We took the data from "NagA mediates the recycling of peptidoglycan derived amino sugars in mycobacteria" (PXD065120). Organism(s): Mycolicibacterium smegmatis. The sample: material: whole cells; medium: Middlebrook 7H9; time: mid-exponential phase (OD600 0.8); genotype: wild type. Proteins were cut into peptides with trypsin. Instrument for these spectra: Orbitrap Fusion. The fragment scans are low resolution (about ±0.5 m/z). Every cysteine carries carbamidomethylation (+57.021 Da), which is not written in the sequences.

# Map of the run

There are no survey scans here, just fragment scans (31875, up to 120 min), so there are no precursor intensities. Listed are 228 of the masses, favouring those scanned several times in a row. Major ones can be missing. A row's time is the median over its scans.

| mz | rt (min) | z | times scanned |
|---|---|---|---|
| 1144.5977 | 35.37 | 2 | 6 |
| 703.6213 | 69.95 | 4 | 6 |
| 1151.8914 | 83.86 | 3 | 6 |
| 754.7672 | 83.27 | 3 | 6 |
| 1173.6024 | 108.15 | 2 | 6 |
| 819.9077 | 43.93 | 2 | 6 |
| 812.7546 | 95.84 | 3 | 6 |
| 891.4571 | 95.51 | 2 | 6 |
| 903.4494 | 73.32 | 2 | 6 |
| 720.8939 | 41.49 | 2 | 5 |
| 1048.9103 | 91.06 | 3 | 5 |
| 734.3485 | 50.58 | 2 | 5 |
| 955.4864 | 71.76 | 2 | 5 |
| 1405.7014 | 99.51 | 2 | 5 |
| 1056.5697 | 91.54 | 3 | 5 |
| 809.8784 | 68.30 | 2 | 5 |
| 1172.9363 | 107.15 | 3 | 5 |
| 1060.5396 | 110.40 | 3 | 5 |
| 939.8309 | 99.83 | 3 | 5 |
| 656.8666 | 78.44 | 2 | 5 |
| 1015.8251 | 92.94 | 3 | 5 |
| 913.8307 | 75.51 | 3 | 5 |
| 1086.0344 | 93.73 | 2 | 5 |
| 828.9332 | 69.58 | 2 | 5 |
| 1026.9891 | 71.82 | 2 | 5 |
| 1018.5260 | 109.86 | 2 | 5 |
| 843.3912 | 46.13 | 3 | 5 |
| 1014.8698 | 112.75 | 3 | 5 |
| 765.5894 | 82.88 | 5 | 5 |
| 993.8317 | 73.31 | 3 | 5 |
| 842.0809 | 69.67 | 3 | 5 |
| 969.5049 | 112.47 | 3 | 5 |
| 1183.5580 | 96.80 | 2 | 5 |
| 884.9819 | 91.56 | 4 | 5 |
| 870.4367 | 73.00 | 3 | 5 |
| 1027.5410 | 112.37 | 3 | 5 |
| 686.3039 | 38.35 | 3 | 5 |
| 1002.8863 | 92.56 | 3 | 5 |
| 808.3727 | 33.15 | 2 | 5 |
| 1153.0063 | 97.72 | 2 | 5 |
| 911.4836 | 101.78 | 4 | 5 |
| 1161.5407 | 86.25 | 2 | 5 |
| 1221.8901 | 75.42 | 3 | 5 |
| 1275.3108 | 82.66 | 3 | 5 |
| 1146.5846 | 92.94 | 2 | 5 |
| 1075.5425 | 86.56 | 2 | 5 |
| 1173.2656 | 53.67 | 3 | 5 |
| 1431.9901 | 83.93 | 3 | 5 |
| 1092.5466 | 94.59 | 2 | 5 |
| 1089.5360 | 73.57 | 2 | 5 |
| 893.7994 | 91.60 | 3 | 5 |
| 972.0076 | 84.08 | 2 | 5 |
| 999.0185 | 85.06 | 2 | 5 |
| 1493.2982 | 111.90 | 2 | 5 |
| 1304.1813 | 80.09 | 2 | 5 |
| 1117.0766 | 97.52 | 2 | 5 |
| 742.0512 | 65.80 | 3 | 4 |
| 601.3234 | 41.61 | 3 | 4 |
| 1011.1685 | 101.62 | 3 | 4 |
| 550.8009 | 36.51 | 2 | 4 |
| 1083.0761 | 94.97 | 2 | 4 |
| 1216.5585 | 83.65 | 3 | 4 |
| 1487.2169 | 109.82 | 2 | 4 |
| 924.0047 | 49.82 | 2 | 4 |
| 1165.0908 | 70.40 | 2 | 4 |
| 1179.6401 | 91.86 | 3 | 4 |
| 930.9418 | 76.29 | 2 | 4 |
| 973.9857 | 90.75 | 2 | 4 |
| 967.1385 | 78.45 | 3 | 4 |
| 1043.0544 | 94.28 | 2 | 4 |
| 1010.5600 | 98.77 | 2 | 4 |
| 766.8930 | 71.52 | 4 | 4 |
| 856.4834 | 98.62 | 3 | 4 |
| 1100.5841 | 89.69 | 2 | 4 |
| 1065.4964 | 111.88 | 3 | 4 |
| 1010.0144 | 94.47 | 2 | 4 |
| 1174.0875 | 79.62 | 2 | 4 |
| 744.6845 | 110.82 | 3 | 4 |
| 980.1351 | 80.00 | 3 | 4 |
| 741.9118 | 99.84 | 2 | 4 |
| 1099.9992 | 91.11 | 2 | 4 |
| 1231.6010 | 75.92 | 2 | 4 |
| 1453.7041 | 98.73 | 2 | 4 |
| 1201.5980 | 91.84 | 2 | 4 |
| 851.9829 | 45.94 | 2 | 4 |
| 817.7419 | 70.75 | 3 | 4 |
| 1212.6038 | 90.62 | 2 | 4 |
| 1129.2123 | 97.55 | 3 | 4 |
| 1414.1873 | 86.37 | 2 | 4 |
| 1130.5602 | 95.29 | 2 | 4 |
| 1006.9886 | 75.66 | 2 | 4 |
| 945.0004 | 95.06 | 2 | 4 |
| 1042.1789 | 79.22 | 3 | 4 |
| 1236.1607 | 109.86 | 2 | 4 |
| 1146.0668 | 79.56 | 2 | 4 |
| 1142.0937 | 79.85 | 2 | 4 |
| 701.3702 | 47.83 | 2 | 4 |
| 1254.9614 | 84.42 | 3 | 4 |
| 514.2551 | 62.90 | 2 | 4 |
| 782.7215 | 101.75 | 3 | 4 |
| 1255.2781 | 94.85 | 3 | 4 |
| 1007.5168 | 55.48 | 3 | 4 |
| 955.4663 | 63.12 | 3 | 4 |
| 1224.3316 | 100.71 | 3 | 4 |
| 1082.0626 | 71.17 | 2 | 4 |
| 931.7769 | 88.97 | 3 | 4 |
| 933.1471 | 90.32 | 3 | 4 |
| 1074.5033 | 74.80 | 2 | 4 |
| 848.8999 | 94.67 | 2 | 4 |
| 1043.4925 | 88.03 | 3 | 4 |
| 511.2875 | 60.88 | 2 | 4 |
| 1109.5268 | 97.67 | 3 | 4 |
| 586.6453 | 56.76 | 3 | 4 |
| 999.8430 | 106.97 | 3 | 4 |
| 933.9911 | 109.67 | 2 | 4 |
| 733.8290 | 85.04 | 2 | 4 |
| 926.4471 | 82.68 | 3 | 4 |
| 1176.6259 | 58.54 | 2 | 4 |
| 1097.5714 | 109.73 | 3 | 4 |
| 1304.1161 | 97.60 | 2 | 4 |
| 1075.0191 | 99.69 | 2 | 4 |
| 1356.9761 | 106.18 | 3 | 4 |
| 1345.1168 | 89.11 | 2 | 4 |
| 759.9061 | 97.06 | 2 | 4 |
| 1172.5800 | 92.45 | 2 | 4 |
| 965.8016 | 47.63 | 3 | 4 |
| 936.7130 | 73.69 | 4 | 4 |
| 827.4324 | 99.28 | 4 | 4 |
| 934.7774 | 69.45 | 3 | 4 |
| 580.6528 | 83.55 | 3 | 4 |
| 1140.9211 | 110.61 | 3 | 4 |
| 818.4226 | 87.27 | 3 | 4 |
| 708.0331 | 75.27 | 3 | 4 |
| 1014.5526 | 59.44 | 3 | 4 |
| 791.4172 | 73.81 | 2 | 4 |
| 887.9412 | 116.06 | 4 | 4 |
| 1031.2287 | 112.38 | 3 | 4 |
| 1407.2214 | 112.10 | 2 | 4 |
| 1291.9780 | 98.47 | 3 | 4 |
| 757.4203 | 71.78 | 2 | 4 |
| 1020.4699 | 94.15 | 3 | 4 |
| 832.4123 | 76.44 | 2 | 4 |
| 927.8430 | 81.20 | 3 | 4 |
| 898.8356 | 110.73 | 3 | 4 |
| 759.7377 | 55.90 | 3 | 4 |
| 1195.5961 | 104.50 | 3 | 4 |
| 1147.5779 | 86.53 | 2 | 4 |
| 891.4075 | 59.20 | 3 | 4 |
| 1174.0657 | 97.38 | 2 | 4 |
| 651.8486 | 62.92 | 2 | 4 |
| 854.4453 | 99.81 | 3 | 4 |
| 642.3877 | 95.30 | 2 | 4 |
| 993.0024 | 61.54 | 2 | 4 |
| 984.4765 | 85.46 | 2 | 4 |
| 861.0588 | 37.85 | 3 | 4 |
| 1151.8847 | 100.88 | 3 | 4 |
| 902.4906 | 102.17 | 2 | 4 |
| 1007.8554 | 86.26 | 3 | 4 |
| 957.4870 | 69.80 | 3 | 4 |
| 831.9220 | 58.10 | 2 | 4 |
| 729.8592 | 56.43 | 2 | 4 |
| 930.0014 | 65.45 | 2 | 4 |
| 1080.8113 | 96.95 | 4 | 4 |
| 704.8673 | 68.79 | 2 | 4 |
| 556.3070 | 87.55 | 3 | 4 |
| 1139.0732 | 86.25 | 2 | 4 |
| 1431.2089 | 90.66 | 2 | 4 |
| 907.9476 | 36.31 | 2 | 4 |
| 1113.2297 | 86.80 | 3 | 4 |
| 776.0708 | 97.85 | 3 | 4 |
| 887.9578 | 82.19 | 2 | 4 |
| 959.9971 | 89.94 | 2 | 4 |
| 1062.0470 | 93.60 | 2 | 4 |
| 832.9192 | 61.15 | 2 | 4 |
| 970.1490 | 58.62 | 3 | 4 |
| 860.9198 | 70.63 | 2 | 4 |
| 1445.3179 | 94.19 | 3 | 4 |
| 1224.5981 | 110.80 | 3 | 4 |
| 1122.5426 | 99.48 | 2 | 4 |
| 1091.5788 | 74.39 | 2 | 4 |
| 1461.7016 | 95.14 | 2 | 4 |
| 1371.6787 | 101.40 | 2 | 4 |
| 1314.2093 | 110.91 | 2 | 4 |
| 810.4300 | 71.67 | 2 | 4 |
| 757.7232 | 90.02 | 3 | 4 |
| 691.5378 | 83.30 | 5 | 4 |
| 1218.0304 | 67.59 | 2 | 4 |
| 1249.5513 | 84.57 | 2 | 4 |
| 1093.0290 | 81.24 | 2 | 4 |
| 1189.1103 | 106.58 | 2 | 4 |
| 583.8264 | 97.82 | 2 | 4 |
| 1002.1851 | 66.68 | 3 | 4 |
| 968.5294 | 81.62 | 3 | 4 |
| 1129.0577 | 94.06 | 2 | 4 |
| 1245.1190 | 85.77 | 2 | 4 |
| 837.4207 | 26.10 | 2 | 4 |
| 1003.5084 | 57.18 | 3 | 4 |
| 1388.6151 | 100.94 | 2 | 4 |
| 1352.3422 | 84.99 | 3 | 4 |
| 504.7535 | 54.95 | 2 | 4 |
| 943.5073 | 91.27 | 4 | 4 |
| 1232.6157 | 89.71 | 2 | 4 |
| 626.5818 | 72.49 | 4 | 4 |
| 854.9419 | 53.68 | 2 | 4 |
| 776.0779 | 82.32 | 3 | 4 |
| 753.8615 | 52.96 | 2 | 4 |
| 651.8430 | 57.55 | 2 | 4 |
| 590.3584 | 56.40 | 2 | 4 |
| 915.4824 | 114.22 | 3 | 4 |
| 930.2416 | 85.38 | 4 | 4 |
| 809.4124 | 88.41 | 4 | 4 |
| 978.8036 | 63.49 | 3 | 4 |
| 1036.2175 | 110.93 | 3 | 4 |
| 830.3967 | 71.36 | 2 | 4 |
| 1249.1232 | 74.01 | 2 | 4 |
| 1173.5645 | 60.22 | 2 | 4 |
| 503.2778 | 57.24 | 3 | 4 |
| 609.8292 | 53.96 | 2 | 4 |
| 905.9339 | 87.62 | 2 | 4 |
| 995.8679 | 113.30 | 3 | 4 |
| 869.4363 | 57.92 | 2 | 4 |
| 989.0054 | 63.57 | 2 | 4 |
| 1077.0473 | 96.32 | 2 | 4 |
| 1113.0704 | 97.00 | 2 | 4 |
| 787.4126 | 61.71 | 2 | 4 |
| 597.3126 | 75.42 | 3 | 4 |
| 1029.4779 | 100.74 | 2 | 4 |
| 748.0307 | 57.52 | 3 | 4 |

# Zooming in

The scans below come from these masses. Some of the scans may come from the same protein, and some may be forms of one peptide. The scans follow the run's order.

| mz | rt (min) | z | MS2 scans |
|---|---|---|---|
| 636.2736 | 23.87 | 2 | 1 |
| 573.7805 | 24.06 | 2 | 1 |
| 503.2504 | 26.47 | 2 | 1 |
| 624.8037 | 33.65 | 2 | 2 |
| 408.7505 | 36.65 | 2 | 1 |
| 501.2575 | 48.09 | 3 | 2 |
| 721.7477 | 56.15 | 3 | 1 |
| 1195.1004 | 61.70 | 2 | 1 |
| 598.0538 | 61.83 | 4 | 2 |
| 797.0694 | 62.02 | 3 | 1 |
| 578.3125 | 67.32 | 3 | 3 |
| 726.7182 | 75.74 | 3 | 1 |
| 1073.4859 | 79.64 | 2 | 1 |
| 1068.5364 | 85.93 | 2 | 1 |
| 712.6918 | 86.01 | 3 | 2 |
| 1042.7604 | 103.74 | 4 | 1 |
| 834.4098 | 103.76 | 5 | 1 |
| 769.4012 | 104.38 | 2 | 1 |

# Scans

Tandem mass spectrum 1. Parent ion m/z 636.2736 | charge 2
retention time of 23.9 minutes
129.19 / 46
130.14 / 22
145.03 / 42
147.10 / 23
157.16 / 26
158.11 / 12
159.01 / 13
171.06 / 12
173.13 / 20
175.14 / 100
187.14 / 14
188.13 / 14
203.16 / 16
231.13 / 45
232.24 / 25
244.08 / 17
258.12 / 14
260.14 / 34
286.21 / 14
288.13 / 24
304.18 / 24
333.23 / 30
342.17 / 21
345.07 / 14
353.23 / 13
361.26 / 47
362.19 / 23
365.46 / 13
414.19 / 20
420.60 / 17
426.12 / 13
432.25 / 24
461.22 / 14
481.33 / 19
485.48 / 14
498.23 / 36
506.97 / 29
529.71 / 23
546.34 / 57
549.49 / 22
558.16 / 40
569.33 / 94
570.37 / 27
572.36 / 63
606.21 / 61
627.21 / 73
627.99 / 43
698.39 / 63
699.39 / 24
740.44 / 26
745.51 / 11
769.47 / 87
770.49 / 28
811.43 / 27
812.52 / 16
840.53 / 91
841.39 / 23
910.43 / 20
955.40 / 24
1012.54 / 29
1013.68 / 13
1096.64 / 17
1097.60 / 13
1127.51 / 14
Match: SGDGDAAEAHWR 99%
Protein: Regulatory protein GntR, HTH (MSMEG_5201, A0R2Q8)
Fragment matches:
145.03,b2
157.16,y1-18
159.01,Imm-W
175.14,y1
260.14,b3
361.26,y2
414.19,b5-18
432.25,b5
481.33,y3-17
498.23,y3
506.97,y9(2+)
569.33,y4
570.37,y4 iso1
627.21,p-18(2+)
698.39,y5
699.39,y5 iso1
769.47,y6
770.49,y6 iso1
840.53,y7
841.39,y7 iso1
955.40,y8
1012.54,y9
1013.68,y9 iso1
1127.51,y10

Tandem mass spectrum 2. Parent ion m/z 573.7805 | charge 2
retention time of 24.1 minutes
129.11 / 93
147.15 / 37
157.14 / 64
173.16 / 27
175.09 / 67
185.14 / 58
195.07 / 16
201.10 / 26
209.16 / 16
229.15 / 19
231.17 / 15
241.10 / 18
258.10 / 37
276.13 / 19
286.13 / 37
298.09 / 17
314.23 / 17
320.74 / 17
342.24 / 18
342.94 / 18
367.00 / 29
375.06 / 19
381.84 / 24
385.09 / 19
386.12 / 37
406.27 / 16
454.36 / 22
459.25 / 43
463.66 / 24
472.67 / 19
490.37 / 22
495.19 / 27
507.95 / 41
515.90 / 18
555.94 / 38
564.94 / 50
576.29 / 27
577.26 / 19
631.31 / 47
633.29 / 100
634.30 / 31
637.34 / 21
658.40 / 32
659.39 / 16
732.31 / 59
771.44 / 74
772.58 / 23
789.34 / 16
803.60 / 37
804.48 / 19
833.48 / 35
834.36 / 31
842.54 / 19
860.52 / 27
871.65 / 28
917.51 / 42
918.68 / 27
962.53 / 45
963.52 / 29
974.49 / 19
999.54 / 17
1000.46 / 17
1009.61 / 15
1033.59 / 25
Match: LAETTGDFHR 99%
Protein: Regulatory protein GntR, HTH (MSMEG_5201, A0R2Q8)
Fragment matches:
157.14,a2 or y1-18
175.09,y1
185.14,b2
286.13,a3
314.23,b3
459.25,y3
564.94,p-18(2+)
631.31,y5
732.31,y6
833.48,y7
962.53,y8
963.52,y8 iso1
1033.59,y9

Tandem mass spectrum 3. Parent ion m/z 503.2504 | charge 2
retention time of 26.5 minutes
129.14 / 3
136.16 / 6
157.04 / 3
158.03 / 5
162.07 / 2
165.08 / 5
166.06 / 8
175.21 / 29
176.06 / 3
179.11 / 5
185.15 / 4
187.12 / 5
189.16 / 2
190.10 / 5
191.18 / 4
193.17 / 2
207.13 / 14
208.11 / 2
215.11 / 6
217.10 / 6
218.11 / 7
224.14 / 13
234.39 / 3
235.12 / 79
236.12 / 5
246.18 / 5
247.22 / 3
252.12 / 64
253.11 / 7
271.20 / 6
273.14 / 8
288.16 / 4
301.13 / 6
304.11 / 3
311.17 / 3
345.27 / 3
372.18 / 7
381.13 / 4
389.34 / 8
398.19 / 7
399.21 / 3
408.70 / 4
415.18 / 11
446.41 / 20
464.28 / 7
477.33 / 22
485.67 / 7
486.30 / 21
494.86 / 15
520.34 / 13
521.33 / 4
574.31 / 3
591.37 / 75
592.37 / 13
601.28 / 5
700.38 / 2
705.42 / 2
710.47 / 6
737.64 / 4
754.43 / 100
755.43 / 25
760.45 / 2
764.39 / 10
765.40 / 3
Match: NHYAMTLR 99%
Protein: Cyclopropane fatty-acyl-phospholipid synthase (MSMEI_6119, I7FML1)
Fragment matches:
136.16,Imm-Y
175.21,y1
224.14,a2
235.12,b2-17
252.12,b2
271.20,y2-17
288.16,y2
389.34,y3
398.19,b3-17
415.18,b3
446.41,y7(2+)
486.30,b4
520.34,y4
521.33,y4 iso1
574.31,y5-17
591.37,y5
592.37,y5 iso1
700.38,b6-18
754.43,y6
755.43,y6 iso1

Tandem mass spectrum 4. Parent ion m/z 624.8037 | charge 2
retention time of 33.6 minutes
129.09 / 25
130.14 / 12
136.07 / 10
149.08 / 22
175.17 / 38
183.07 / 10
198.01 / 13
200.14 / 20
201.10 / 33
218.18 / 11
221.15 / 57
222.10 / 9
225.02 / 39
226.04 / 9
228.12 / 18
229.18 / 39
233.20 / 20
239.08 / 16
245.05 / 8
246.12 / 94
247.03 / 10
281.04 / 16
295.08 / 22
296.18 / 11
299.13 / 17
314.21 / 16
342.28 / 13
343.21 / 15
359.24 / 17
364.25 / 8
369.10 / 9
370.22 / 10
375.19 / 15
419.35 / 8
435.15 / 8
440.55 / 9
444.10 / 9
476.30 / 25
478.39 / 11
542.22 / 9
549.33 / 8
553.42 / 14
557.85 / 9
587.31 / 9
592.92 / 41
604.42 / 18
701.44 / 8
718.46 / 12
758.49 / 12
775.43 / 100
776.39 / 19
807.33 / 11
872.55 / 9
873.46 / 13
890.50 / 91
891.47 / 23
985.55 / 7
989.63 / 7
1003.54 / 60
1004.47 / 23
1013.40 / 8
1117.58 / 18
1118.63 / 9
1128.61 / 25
Match: MNLDGNQTSIR 99%
Protein: Beta-lactamase (MSMEG_3040, A0QWR8)
Fragment matches:
175.17,y1
218.18,a2
228.12,b2-18
229.18,b2-17
246.12,b2
359.24,b3
375.19,y3
476.30,y4
587.31,y5-17
604.42,y5
718.46,y6
775.43,y7
776.39,y7 iso1
873.46,y8-17
890.50,y8
891.47,y8 iso1
985.55,y9-18
1003.54,y9
1004.47,y9 iso1
1117.58,y10
1118.63,y10 iso1

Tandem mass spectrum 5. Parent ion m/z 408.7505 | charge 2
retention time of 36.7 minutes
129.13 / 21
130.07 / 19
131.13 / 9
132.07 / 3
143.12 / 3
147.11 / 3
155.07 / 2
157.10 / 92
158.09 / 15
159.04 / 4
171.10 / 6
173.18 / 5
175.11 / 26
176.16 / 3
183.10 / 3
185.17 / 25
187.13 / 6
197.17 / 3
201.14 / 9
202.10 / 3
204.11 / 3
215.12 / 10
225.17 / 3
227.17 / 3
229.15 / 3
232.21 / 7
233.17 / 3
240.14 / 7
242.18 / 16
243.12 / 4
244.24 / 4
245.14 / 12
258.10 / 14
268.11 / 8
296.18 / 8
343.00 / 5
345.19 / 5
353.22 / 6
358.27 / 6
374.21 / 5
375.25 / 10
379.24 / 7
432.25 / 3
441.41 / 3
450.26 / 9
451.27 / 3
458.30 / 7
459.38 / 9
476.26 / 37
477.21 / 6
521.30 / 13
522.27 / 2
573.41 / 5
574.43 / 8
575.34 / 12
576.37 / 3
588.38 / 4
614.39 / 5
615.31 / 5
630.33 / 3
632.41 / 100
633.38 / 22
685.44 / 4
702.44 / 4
Match: ALGVTLSR 99%
Protein: Cyclopropane fatty-acyl-phospholipid synthase (MSMEI_6119, I7FML1)
Fragment matches:
157.10,a2
175.11,y1
185.17,b2
242.18,b3
245.14,y2-17
375.25,y3
458.30,y4-18
476.26,y4
477.21,y4 iso1
575.34,y5
576.37,y5 iso1
632.41,y6
633.38,y6 iso1

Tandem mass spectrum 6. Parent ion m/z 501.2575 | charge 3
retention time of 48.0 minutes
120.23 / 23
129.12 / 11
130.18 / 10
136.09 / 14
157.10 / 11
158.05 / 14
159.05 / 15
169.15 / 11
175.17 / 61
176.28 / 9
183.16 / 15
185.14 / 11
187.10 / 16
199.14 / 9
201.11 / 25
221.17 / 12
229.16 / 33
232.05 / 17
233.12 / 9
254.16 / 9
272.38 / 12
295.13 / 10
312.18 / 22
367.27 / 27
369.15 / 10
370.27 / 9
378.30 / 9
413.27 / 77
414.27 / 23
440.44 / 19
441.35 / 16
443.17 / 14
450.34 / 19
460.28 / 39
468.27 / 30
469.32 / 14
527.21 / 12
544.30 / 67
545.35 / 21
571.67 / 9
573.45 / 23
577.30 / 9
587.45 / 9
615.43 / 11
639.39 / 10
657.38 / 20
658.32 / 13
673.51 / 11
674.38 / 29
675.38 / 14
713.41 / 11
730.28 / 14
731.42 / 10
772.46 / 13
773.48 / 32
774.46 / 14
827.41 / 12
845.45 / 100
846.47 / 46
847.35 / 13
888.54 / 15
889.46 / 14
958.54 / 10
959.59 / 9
Match: RPITFDDLMTHR 99%
Protein: Beta-lactamase (MSMEG_3040, A0QWR8)
Fragment matches:
120.23,Imm-F
129.12,a1
175.17,y1
254.16,b2
295.13,y2-17
312.18,y2
367.27,b3
413.27,y3
414.27,y3 iso1
450.34,b4-18
468.27,b4
544.30,y4
615.43,b5
639.39,y5-18
657.38,y5
673.51,y11(2+)
772.46,y6
827.41,b7-18
845.45,b7
846.47,b7 iso1
958.54,b8

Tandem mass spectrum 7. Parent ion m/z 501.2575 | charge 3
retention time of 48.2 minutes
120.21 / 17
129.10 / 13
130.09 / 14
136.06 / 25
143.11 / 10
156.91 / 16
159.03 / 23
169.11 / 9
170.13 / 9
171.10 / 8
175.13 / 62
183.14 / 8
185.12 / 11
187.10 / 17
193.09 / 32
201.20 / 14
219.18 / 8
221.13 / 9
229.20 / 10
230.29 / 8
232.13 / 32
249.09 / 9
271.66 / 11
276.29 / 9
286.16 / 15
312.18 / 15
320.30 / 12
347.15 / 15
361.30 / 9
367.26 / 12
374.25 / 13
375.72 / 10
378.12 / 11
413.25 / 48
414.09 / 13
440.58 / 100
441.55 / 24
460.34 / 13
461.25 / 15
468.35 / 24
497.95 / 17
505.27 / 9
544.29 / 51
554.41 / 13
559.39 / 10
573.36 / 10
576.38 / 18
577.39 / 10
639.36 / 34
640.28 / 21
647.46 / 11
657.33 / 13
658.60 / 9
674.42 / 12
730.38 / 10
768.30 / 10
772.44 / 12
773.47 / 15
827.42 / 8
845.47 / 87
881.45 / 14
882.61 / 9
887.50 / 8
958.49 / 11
The same precursor as scan 6 and at about the same time. Shared peaks include that scan's b7, b8, y1, y2, y3, y4, y5 and y6.
Match: RPITFDDLMTHR 99%
Protein: Beta-lactamase (MSMEG_3040, A0QWR8)
Fragment matches:
120.21,Imm-F
129.10,a1
175.13,y1
312.18,y2
367.26,b3
413.25,y3
414.09,y3 iso1
468.35,b4
544.29,y4
639.36,y5-18
657.33,y5
730.38,b6
772.44,y6
827.42,b7-18
845.47,b7
887.50,y7
958.49,b8

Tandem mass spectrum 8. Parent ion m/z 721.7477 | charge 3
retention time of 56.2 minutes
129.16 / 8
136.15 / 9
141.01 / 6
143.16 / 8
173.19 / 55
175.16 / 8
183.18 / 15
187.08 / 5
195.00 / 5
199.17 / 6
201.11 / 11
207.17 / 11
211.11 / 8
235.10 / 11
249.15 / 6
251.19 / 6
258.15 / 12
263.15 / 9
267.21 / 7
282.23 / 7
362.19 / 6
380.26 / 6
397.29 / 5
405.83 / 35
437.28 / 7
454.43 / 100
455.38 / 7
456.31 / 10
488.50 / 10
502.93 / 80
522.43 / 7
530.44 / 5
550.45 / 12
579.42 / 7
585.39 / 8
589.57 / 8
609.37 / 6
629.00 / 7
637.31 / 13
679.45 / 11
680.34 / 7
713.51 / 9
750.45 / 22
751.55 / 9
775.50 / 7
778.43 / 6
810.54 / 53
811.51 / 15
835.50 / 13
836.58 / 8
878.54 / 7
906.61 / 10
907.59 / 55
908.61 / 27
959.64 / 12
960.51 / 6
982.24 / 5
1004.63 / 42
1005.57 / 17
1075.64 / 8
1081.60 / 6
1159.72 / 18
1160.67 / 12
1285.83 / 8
Match: SIGIEHLKPIAPPPQEALPR 99%
Protein: Cyclopropane fatty-acyl-phospholipid synthase (MSMEI_6119, I7FML1)
Fragment matches:
173.19,a2
175.16,y1
183.18,b2-18
201.11,b2
258.15,b3
405.83,y7(2+)
454.43,y8(2+)
456.31,y4
488.50,b9(2+)
502.93,y9(2+)
585.39,y5
609.37,a6
629.00,b12(2+)
637.31,b6
713.51,y6
750.45,b7
751.55,b7 iso1
810.54,y7
811.51,y7 iso1
878.54,b8
907.59,y8
908.61,y8 iso1
982.24,y18(2+)
1004.63,y9
1005.57,y9 iso1
1075.64,y10
1159.72,b11
1160.67,b11 iso1
1285.83,y12

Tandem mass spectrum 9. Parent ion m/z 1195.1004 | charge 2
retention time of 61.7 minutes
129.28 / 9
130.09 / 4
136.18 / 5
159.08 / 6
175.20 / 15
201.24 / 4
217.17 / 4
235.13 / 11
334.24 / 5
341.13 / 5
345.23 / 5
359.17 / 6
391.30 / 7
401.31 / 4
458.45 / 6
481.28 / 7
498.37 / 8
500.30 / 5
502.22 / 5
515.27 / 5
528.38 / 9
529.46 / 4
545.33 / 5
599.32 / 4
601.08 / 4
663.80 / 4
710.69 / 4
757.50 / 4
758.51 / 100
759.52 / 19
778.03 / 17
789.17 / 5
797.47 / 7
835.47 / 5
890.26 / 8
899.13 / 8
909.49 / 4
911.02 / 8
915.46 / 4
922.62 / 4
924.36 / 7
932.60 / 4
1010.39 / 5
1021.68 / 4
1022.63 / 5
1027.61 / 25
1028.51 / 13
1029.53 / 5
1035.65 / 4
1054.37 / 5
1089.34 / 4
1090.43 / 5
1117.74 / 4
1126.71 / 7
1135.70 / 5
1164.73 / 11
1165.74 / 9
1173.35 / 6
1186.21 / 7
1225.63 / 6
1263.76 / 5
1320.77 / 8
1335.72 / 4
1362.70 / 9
Match: AYVSGDLEPHGVHPGDPYPLLR 99%
Protein: Cyclopropane fatty-acyl-phospholipid synthase (MSMEI_6119, I7FML1)
Fragment matches:
136.18,Imm-Y
175.20,y1
217.17,b2-18
235.13,b2
334.24,b3
401.31,y3
481.28,y4-17
498.37,y4
758.51,y6
759.52,y6 iso1
778.03,y14(2+)
835.47,b8
899.13,y16(2+)
932.60,b9
1027.61,y9
1028.51,y9 iso1
1126.71,b11
1164.73,y10
1165.74,y10 iso1
1186.21,p-18(2+)
1225.63,b12
1263.76,y11
1320.77,y12
1362.70,b13

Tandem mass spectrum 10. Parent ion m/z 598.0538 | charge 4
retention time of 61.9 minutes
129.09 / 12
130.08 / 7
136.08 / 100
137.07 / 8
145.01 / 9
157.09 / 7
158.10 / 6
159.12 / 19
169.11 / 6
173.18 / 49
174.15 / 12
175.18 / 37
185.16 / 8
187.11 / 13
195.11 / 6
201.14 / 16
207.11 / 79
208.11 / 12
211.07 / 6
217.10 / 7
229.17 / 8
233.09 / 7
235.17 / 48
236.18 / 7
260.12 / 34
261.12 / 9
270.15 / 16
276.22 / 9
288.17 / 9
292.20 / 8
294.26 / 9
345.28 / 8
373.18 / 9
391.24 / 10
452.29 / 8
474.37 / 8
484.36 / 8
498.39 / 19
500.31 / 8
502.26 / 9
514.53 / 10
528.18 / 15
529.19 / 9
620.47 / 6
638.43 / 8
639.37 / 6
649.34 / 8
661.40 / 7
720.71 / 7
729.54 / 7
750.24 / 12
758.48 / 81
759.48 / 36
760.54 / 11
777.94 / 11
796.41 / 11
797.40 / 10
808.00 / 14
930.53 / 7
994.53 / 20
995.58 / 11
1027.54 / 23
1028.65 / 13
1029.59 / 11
The same neutral mass as scan 9, at another charge and at about the same time. Shared peaks include scan 9's b2, y1, y4, y6, y9 and y14(2+).
Match: AYVSGDLEPHGVHPGDPYPLLR 99%
Protein: Cyclopropane fatty-acyl-phospholipid synthase (MSMEI_6119, I7FML1)
Fragment matches:
136.08,Imm-Y
157.09,y1-18
175.18,y1
207.11,a2
217.10,b2-18
235.17,b2
270.15,y2-18
288.17,y2
498.39,y4
514.53,y9(2+)
661.40,y5
729.54,y13(2+)
758.48,y6
759.48,y6 iso1
777.94,y14(2+)
930.53,y8
1027.54,y9

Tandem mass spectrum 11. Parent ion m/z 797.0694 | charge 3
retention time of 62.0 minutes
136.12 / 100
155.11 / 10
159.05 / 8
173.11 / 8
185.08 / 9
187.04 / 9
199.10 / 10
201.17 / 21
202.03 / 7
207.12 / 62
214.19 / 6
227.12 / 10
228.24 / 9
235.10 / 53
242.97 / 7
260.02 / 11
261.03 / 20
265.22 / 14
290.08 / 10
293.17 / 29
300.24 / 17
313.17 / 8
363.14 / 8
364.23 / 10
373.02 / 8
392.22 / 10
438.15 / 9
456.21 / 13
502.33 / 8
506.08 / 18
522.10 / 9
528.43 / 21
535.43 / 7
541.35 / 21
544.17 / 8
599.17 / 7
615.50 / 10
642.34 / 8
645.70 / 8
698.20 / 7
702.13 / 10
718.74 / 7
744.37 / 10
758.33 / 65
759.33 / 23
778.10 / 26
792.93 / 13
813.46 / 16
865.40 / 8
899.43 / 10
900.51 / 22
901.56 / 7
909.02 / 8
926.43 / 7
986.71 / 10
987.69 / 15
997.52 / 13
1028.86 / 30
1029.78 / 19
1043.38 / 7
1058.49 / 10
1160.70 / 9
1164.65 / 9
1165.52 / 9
Same neutral mass as scan 9, in a different charge state and at about the same time. Recurring here: that scan's b2, y6, y10, y14(2+) and y16(2+).
Match: AYVSGDLEPHGVHPGDPYPLLR 85% or another sequence or form 15%
Protein: Cyclopropane fatty-acyl-phospholipid synthase (MSMEI_6119, I7FML1)
Fragment matches:
136.12,Imm-Y
201.17,y3(2+)
207.12,a2
235.10,b2
535.43,b10(2+)
758.33,y6
759.33,y6 iso1
778.10,y14(2+)
899.43,y16(2+)
1028.86,y19(2+)
1164.65,y10

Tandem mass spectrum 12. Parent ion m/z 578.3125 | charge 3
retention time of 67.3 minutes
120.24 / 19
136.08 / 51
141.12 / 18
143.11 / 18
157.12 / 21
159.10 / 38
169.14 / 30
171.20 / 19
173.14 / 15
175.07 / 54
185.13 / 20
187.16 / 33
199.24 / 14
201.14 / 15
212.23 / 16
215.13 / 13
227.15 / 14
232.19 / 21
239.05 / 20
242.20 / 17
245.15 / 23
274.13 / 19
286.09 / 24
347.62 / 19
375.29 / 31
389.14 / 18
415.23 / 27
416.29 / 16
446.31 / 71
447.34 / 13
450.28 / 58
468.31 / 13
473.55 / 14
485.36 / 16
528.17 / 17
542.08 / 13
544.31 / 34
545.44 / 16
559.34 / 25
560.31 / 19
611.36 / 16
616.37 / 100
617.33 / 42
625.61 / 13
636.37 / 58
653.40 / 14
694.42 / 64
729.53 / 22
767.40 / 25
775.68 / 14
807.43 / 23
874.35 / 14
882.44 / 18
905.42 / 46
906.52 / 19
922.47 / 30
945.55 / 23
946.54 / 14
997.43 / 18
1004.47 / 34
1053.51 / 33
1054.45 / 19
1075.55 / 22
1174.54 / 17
Match: LTYSHSTDVLGIALSR 99%
Protein: Beta-lactamase (MSMEG_3040, A0QWR8)
Fragment matches:
136.08,Imm-Y
157.12,y1-18
175.07,y1
187.16,a2
215.13,b2
245.15,y2-17
375.29,y3
415.23,y8(2+)
446.31,y4
447.34,y4 iso1
559.34,y5
616.37,y6
617.33,y6 iso1
729.53,y7
905.42,b8
906.52,b8 iso1
1004.47,b9
1174.54,b11

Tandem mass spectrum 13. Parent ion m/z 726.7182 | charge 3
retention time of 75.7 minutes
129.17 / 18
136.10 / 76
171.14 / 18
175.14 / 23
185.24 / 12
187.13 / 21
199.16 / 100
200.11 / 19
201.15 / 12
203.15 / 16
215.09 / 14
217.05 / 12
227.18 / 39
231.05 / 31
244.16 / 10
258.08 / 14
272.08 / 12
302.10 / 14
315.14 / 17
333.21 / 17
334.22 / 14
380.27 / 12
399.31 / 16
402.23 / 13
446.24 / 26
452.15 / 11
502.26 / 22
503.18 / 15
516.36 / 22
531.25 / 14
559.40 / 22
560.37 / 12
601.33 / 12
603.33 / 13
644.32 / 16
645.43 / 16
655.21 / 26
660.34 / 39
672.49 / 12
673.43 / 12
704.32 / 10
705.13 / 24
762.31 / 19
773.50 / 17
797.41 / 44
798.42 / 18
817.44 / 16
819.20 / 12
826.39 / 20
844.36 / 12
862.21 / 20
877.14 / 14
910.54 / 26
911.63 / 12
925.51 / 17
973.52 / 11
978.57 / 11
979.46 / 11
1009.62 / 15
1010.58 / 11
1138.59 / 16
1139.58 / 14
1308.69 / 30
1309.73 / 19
Match: IITEAQDVGLEVIHEENLR 99%
Protein: Cyclopropane fatty-acyl-phospholipid synthase (MSMEI_6119, I7FML1)
Fragment matches:
175.14,y1
199.16,a2
227.18,b2
399.31,y6(2+)
402.23,y3
531.25,y4
655.21,y11(2+)
660.34,y5
704.32,y12(2+)
797.41,y6
798.42,y6 iso1
826.39,y14(2+)
910.54,y7
911.63,y7 iso1
1009.62,y8
1010.58,y8 iso1
1138.59,y9
1139.58,y9 iso1
1308.69,y11
1309.73,y11 iso1

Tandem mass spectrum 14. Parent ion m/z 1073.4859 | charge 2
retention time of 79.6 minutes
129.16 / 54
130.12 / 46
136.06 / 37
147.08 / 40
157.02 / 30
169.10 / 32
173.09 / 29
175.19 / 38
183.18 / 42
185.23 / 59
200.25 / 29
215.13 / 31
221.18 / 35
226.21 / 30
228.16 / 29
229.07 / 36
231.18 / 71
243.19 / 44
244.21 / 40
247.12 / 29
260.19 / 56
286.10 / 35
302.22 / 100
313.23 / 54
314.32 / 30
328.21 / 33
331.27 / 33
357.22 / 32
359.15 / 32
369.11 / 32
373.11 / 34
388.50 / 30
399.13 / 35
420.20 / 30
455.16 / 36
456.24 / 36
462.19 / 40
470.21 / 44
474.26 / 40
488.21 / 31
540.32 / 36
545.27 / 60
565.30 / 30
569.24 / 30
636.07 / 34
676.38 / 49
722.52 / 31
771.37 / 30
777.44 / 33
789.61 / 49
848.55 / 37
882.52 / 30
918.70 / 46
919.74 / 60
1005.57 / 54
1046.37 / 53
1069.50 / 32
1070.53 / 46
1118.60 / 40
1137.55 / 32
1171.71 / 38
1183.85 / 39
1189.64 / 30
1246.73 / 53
Match: FTAYDGSSAGPEDATMGLDLK 99%
Protein: Cyclopropane fatty-acyl-phospholipid synthase (MSMEI_6119, I7FML1)
Fragment matches:
136.06,Imm-Y
147.08,y1
221.18,a2
260.19,y2
488.21,y4
545.27,y5
676.38,y6
777.44,y7
848.55,y8
1189.64,y11
1246.73,y12

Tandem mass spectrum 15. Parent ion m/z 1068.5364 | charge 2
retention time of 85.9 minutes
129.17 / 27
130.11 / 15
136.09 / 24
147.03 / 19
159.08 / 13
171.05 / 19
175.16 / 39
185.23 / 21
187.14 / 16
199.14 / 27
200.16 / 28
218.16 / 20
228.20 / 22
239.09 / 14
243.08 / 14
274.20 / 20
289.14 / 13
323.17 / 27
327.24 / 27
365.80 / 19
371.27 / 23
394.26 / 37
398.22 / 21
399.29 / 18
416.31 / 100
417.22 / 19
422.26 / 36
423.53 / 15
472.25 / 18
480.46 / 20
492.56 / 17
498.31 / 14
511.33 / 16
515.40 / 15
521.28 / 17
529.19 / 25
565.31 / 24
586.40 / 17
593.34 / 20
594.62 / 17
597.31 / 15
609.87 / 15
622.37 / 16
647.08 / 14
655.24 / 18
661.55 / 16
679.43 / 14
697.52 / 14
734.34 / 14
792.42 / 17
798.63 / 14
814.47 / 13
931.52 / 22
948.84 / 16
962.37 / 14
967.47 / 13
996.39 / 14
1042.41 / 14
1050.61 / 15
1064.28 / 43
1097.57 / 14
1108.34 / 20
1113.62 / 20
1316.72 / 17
Match: NLVEHWDEAVEEVGLPTAK 99%
Protein: Cyclopropane fatty-acyl-phospholipid synthase (MSMEI_6119, I7FML1)
Fragment matches:
129.17,y1-18
147.03,y1
159.08,Imm-W
200.16,a2 or y2-18
218.16,y2
228.20,b2
327.24,b3
398.22,y4-18
416.31,y4
417.22,y4 iso1
472.25,y9(2+)
511.33,y5-18
565.31,a5
586.40,y6
593.34,b5
679.43,y13(2+)
814.47,y8
1113.62,y11

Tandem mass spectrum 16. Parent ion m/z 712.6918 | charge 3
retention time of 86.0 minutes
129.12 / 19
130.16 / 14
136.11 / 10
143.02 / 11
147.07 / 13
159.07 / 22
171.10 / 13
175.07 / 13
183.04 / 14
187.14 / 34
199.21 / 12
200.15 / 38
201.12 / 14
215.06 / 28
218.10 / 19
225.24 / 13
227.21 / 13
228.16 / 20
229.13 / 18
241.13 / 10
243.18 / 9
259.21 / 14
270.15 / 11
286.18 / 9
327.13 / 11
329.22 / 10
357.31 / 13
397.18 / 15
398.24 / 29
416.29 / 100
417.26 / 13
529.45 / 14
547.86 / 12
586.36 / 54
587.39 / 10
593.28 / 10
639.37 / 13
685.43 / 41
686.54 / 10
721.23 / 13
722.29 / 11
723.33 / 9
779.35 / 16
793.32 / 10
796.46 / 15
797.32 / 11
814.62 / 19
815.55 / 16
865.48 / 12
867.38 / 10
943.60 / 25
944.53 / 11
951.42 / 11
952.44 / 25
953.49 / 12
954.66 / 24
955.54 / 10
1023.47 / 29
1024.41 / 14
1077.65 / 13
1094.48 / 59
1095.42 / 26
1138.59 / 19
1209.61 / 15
The same neutral mass as scan 15, in a different charge state and at about the same time. The peaks in common include that scan's b2, b3, b5, y1, y2, y4, y6 and y8.
Match: NLVEHWDEAVEEVGLPTAK 99%
Protein: Cyclopropane fatty-acyl-phospholipid synthase (MSMEI_6119, I7FML1)
Fragment matches:
129.12,y1-18
147.07,y1
159.07,Imm-W
200.15,a2 or y2-18
218.10,y2
228.16,b2
327.13,b3
398.24,y4-18
416.29,y4
417.26,y4 iso1
529.45,y5
547.86,b9(2+)
586.36,y6
587.39,y6 iso1
593.28,b5
685.43,y7
686.54,y7 iso1
779.35,b6
796.46,y8-18
814.62,y8
943.60,y9
944.53,y9 iso1
1023.47,b8
1024.41,b8 iso1
1094.48,b9
1095.42,b9 iso1

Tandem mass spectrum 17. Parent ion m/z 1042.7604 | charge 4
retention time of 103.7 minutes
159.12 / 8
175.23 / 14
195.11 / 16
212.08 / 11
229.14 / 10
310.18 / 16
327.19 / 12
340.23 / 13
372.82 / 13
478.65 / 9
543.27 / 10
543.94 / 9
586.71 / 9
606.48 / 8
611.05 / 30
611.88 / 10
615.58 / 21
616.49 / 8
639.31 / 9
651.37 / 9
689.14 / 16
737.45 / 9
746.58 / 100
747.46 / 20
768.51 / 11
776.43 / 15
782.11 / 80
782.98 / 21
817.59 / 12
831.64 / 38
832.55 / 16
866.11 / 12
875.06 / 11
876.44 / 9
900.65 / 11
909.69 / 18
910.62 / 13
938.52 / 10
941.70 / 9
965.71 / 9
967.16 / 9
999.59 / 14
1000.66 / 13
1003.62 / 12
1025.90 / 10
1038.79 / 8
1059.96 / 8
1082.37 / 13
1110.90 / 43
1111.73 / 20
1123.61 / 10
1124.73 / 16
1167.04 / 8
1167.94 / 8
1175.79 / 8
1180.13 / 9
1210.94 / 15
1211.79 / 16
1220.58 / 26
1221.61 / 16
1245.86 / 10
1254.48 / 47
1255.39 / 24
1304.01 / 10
Match: HGDYRDVIESGFDAVSSIGLTEHIGVHNYPAYFNFLK 99%
Protein: Cyclopropane fatty-acyl-phospholipid synthase (MSMEI_6119, I7FML1)
Fragment matches:
195.11,b2
310.18,b3
372.82,b6(2+)
543.27,b9(2+)
615.58,b11(2+)
651.37,y5-17
689.14,b12(2+)
746.58,b13(2+)
782.11,b14(2+)
831.64,y6 or b15(2+)
875.06,b16(2+)
938.52,b8-18
999.59,y8
1003.62,b19(2+)
1059.96,b20(2+)
1082.37,y18(2+)
1110.90,y19(2+) or b21(2+)
1210.94,y21(2+)
1254.48,y22(2+)
1304.01,y23(2+) or b35(3+)

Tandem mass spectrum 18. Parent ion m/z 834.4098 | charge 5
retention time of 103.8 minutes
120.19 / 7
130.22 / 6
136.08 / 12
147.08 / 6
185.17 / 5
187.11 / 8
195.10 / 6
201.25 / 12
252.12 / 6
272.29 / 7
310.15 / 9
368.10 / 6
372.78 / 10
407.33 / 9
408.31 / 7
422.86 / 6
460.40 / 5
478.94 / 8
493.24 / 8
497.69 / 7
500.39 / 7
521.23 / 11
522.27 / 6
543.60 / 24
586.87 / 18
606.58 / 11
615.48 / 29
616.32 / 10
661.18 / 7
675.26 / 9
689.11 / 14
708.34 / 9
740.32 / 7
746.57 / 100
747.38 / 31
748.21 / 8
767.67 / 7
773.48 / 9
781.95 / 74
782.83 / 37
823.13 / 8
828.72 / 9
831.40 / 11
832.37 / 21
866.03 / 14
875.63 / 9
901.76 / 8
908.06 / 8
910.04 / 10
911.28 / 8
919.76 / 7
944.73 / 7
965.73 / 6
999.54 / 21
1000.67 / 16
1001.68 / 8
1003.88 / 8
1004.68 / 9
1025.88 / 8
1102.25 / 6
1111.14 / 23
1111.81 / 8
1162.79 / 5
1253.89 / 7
The same neutral mass as scan 17, at another charge and at about the same time. Shared peaks include that scan's b6(2+), b9(2+), b11(2+), b12(2+), b13(2+), b14(2+), b19(2+) and y8.
Match: HGDYRDVIESGFDAVSSIGLTEHIGVHNYPAYFNFLK 99%
Protein: Cyclopropane fatty-acyl-phospholipid synthase (MSMEI_6119, I7FML1)
Fragment matches:
120.19,Imm-F
136.08,Imm-Y
147.08,y1
195.10,b2
310.15,b3
372.78,b6(2+)
407.33,y3
478.94,b8(2+)
500.39,y8(2+)
521.23,y4
543.60,b9(2+)
586.87,b10(2+)
615.48,b11(2+)
689.11,b12(2+)
746.57,b13(2+)
781.95,b14(2+)
831.40,y6
999.54,y8
1000.67,y8 iso1
1003.88,b19(2+)

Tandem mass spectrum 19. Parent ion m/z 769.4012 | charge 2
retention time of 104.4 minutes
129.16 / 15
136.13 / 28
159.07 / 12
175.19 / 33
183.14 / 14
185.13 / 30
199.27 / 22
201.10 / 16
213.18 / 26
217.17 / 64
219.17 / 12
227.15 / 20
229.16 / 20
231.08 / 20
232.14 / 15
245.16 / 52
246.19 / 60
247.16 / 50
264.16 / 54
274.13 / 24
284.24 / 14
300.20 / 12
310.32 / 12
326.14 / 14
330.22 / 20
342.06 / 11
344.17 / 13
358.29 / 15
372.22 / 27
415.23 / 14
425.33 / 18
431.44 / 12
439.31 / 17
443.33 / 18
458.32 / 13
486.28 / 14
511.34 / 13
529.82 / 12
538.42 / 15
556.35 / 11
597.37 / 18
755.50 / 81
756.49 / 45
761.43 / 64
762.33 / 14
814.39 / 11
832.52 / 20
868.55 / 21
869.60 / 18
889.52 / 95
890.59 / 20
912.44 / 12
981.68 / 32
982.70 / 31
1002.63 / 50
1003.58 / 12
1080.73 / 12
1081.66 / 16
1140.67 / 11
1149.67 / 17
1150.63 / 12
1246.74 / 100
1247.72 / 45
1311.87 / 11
Match: QYPFLGAPFWVGR 99%
Protein: Beta-lactamase (MSMEG_3040, A0QWR8)
Fragment matches:
136.13,Imm-Y
159.07,Imm-W
175.19,y1
264.16,a2
274.13,b2-18
372.22,b3-17
761.43,y6
762.33,y6 iso1
832.52,y7
889.52,y8
890.59,y8 iso1
1002.63,y9
1149.67,y10
1150.63,y10 iso1
1246.74,y11
1247.72,y11 iso1

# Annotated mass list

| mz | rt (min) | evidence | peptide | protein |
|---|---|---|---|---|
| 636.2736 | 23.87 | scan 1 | SGDGDAAEAHWR | Regulatory protein GntR, HTH (A0R2Q8) |
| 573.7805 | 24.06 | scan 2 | LAETTGDFHR | Regulatory protein GntR, HTH (A0R2Q8) |
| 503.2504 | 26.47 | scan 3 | NHYAMTLR | Cyclopropane fatty-acyl-phospholipid synthase (I7FML1) |
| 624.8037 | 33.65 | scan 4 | MNLDGNQTSIR | Beta-lactamase (A0QWR8) |
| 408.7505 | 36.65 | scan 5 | ALGVTLSR | Cyclopropane fatty-acyl-phospholipid synthase (I7FML1) |
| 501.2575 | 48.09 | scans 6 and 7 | RPITFDDLMTHR | Beta-lactamase (A0QWR8) |
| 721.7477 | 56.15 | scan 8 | SIGIEHLKPIAPPPQEALPR | Cyclopropane fatty-acyl-phospholipid synthase (I7FML1) |
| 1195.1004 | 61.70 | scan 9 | AYVSGDLEPHGVHPGDPYPLLR | Cyclopropane fatty-acyl-phospholipid synthase (I7FML1) |
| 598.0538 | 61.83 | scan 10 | AYVSGDLEPHGVHPGDPYPLLR | Cyclopropane fatty-acyl-phospholipid synthase (I7FML1) |
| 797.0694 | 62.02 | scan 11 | AYVSGDLEPHGVHPGDPYPLLR | Cyclopropane fatty-acyl-phospholipid synthase (I7FML1) |
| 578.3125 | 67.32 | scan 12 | LTYSHSTDVLGIALSR | Beta-lactamase (A0QWR8) |
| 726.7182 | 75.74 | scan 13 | IITEAQDVGLEVIHEENLR | Cyclopropane fatty-acyl-phospholipid synthase (I7FML1) |
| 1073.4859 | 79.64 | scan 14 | FTAYDGSSAGPEDATMGLDLK | Cyclopropane fatty-acyl-phospholipid synthase (I7FML1) |
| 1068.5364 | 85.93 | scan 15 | NLVEHWDEAVEEVGLPTAK | Cyclopropane fatty-acyl-phospholipid synthase (I7FML1) |
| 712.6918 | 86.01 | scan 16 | NLVEHWDEAVEEVGLPTAK | Cyclopropane fatty-acyl-phospholipid synthase (I7FML1) |
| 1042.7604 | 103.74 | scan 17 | HGDYRDVIESGFDAVSSIGLTEHIGVHNYPAYFNFLK | Cyclopropane fatty-acyl-phospholipid synthase (I7FML1) |
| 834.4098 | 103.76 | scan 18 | HGDYRDVIESGFDAVSSIGLTEHIGVHNYPAYFNFLK | Cyclopropane fatty-acyl-phospholipid synthase (I7FML1) |
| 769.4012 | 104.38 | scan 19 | QYPFLGAPFWVGR | Beta-lactamase (A0QWR8) |

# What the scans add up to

- Scans 1 and 2: 2 peptides of Regulatory protein GntR, HTH (MSMEG_5201, A0R2Q8). These scans cover residues 162-171 and 228-239 of its 263 residues.
- Scans 3, 5, 8, 9, 10, 11, 13, 14, 15, 16, 17 and 18: 8 peptides of Cyclopropane fatty-acyl-phospholipid synthase (MSMEI_6119, I7FML1). These scans cover residues 34-54, 74-95, 117-136, 232-239, 262-298, 343-369 and 374-392 of its 437 residues.
- Scans 4, 6, 7, 12 and 19: 4 peptides of Beta-lactamase (MSMEG_3040, A0QWR8). These scans cover residues 1-11, 112-123, 169-184 and 298-310 of its 400 residues.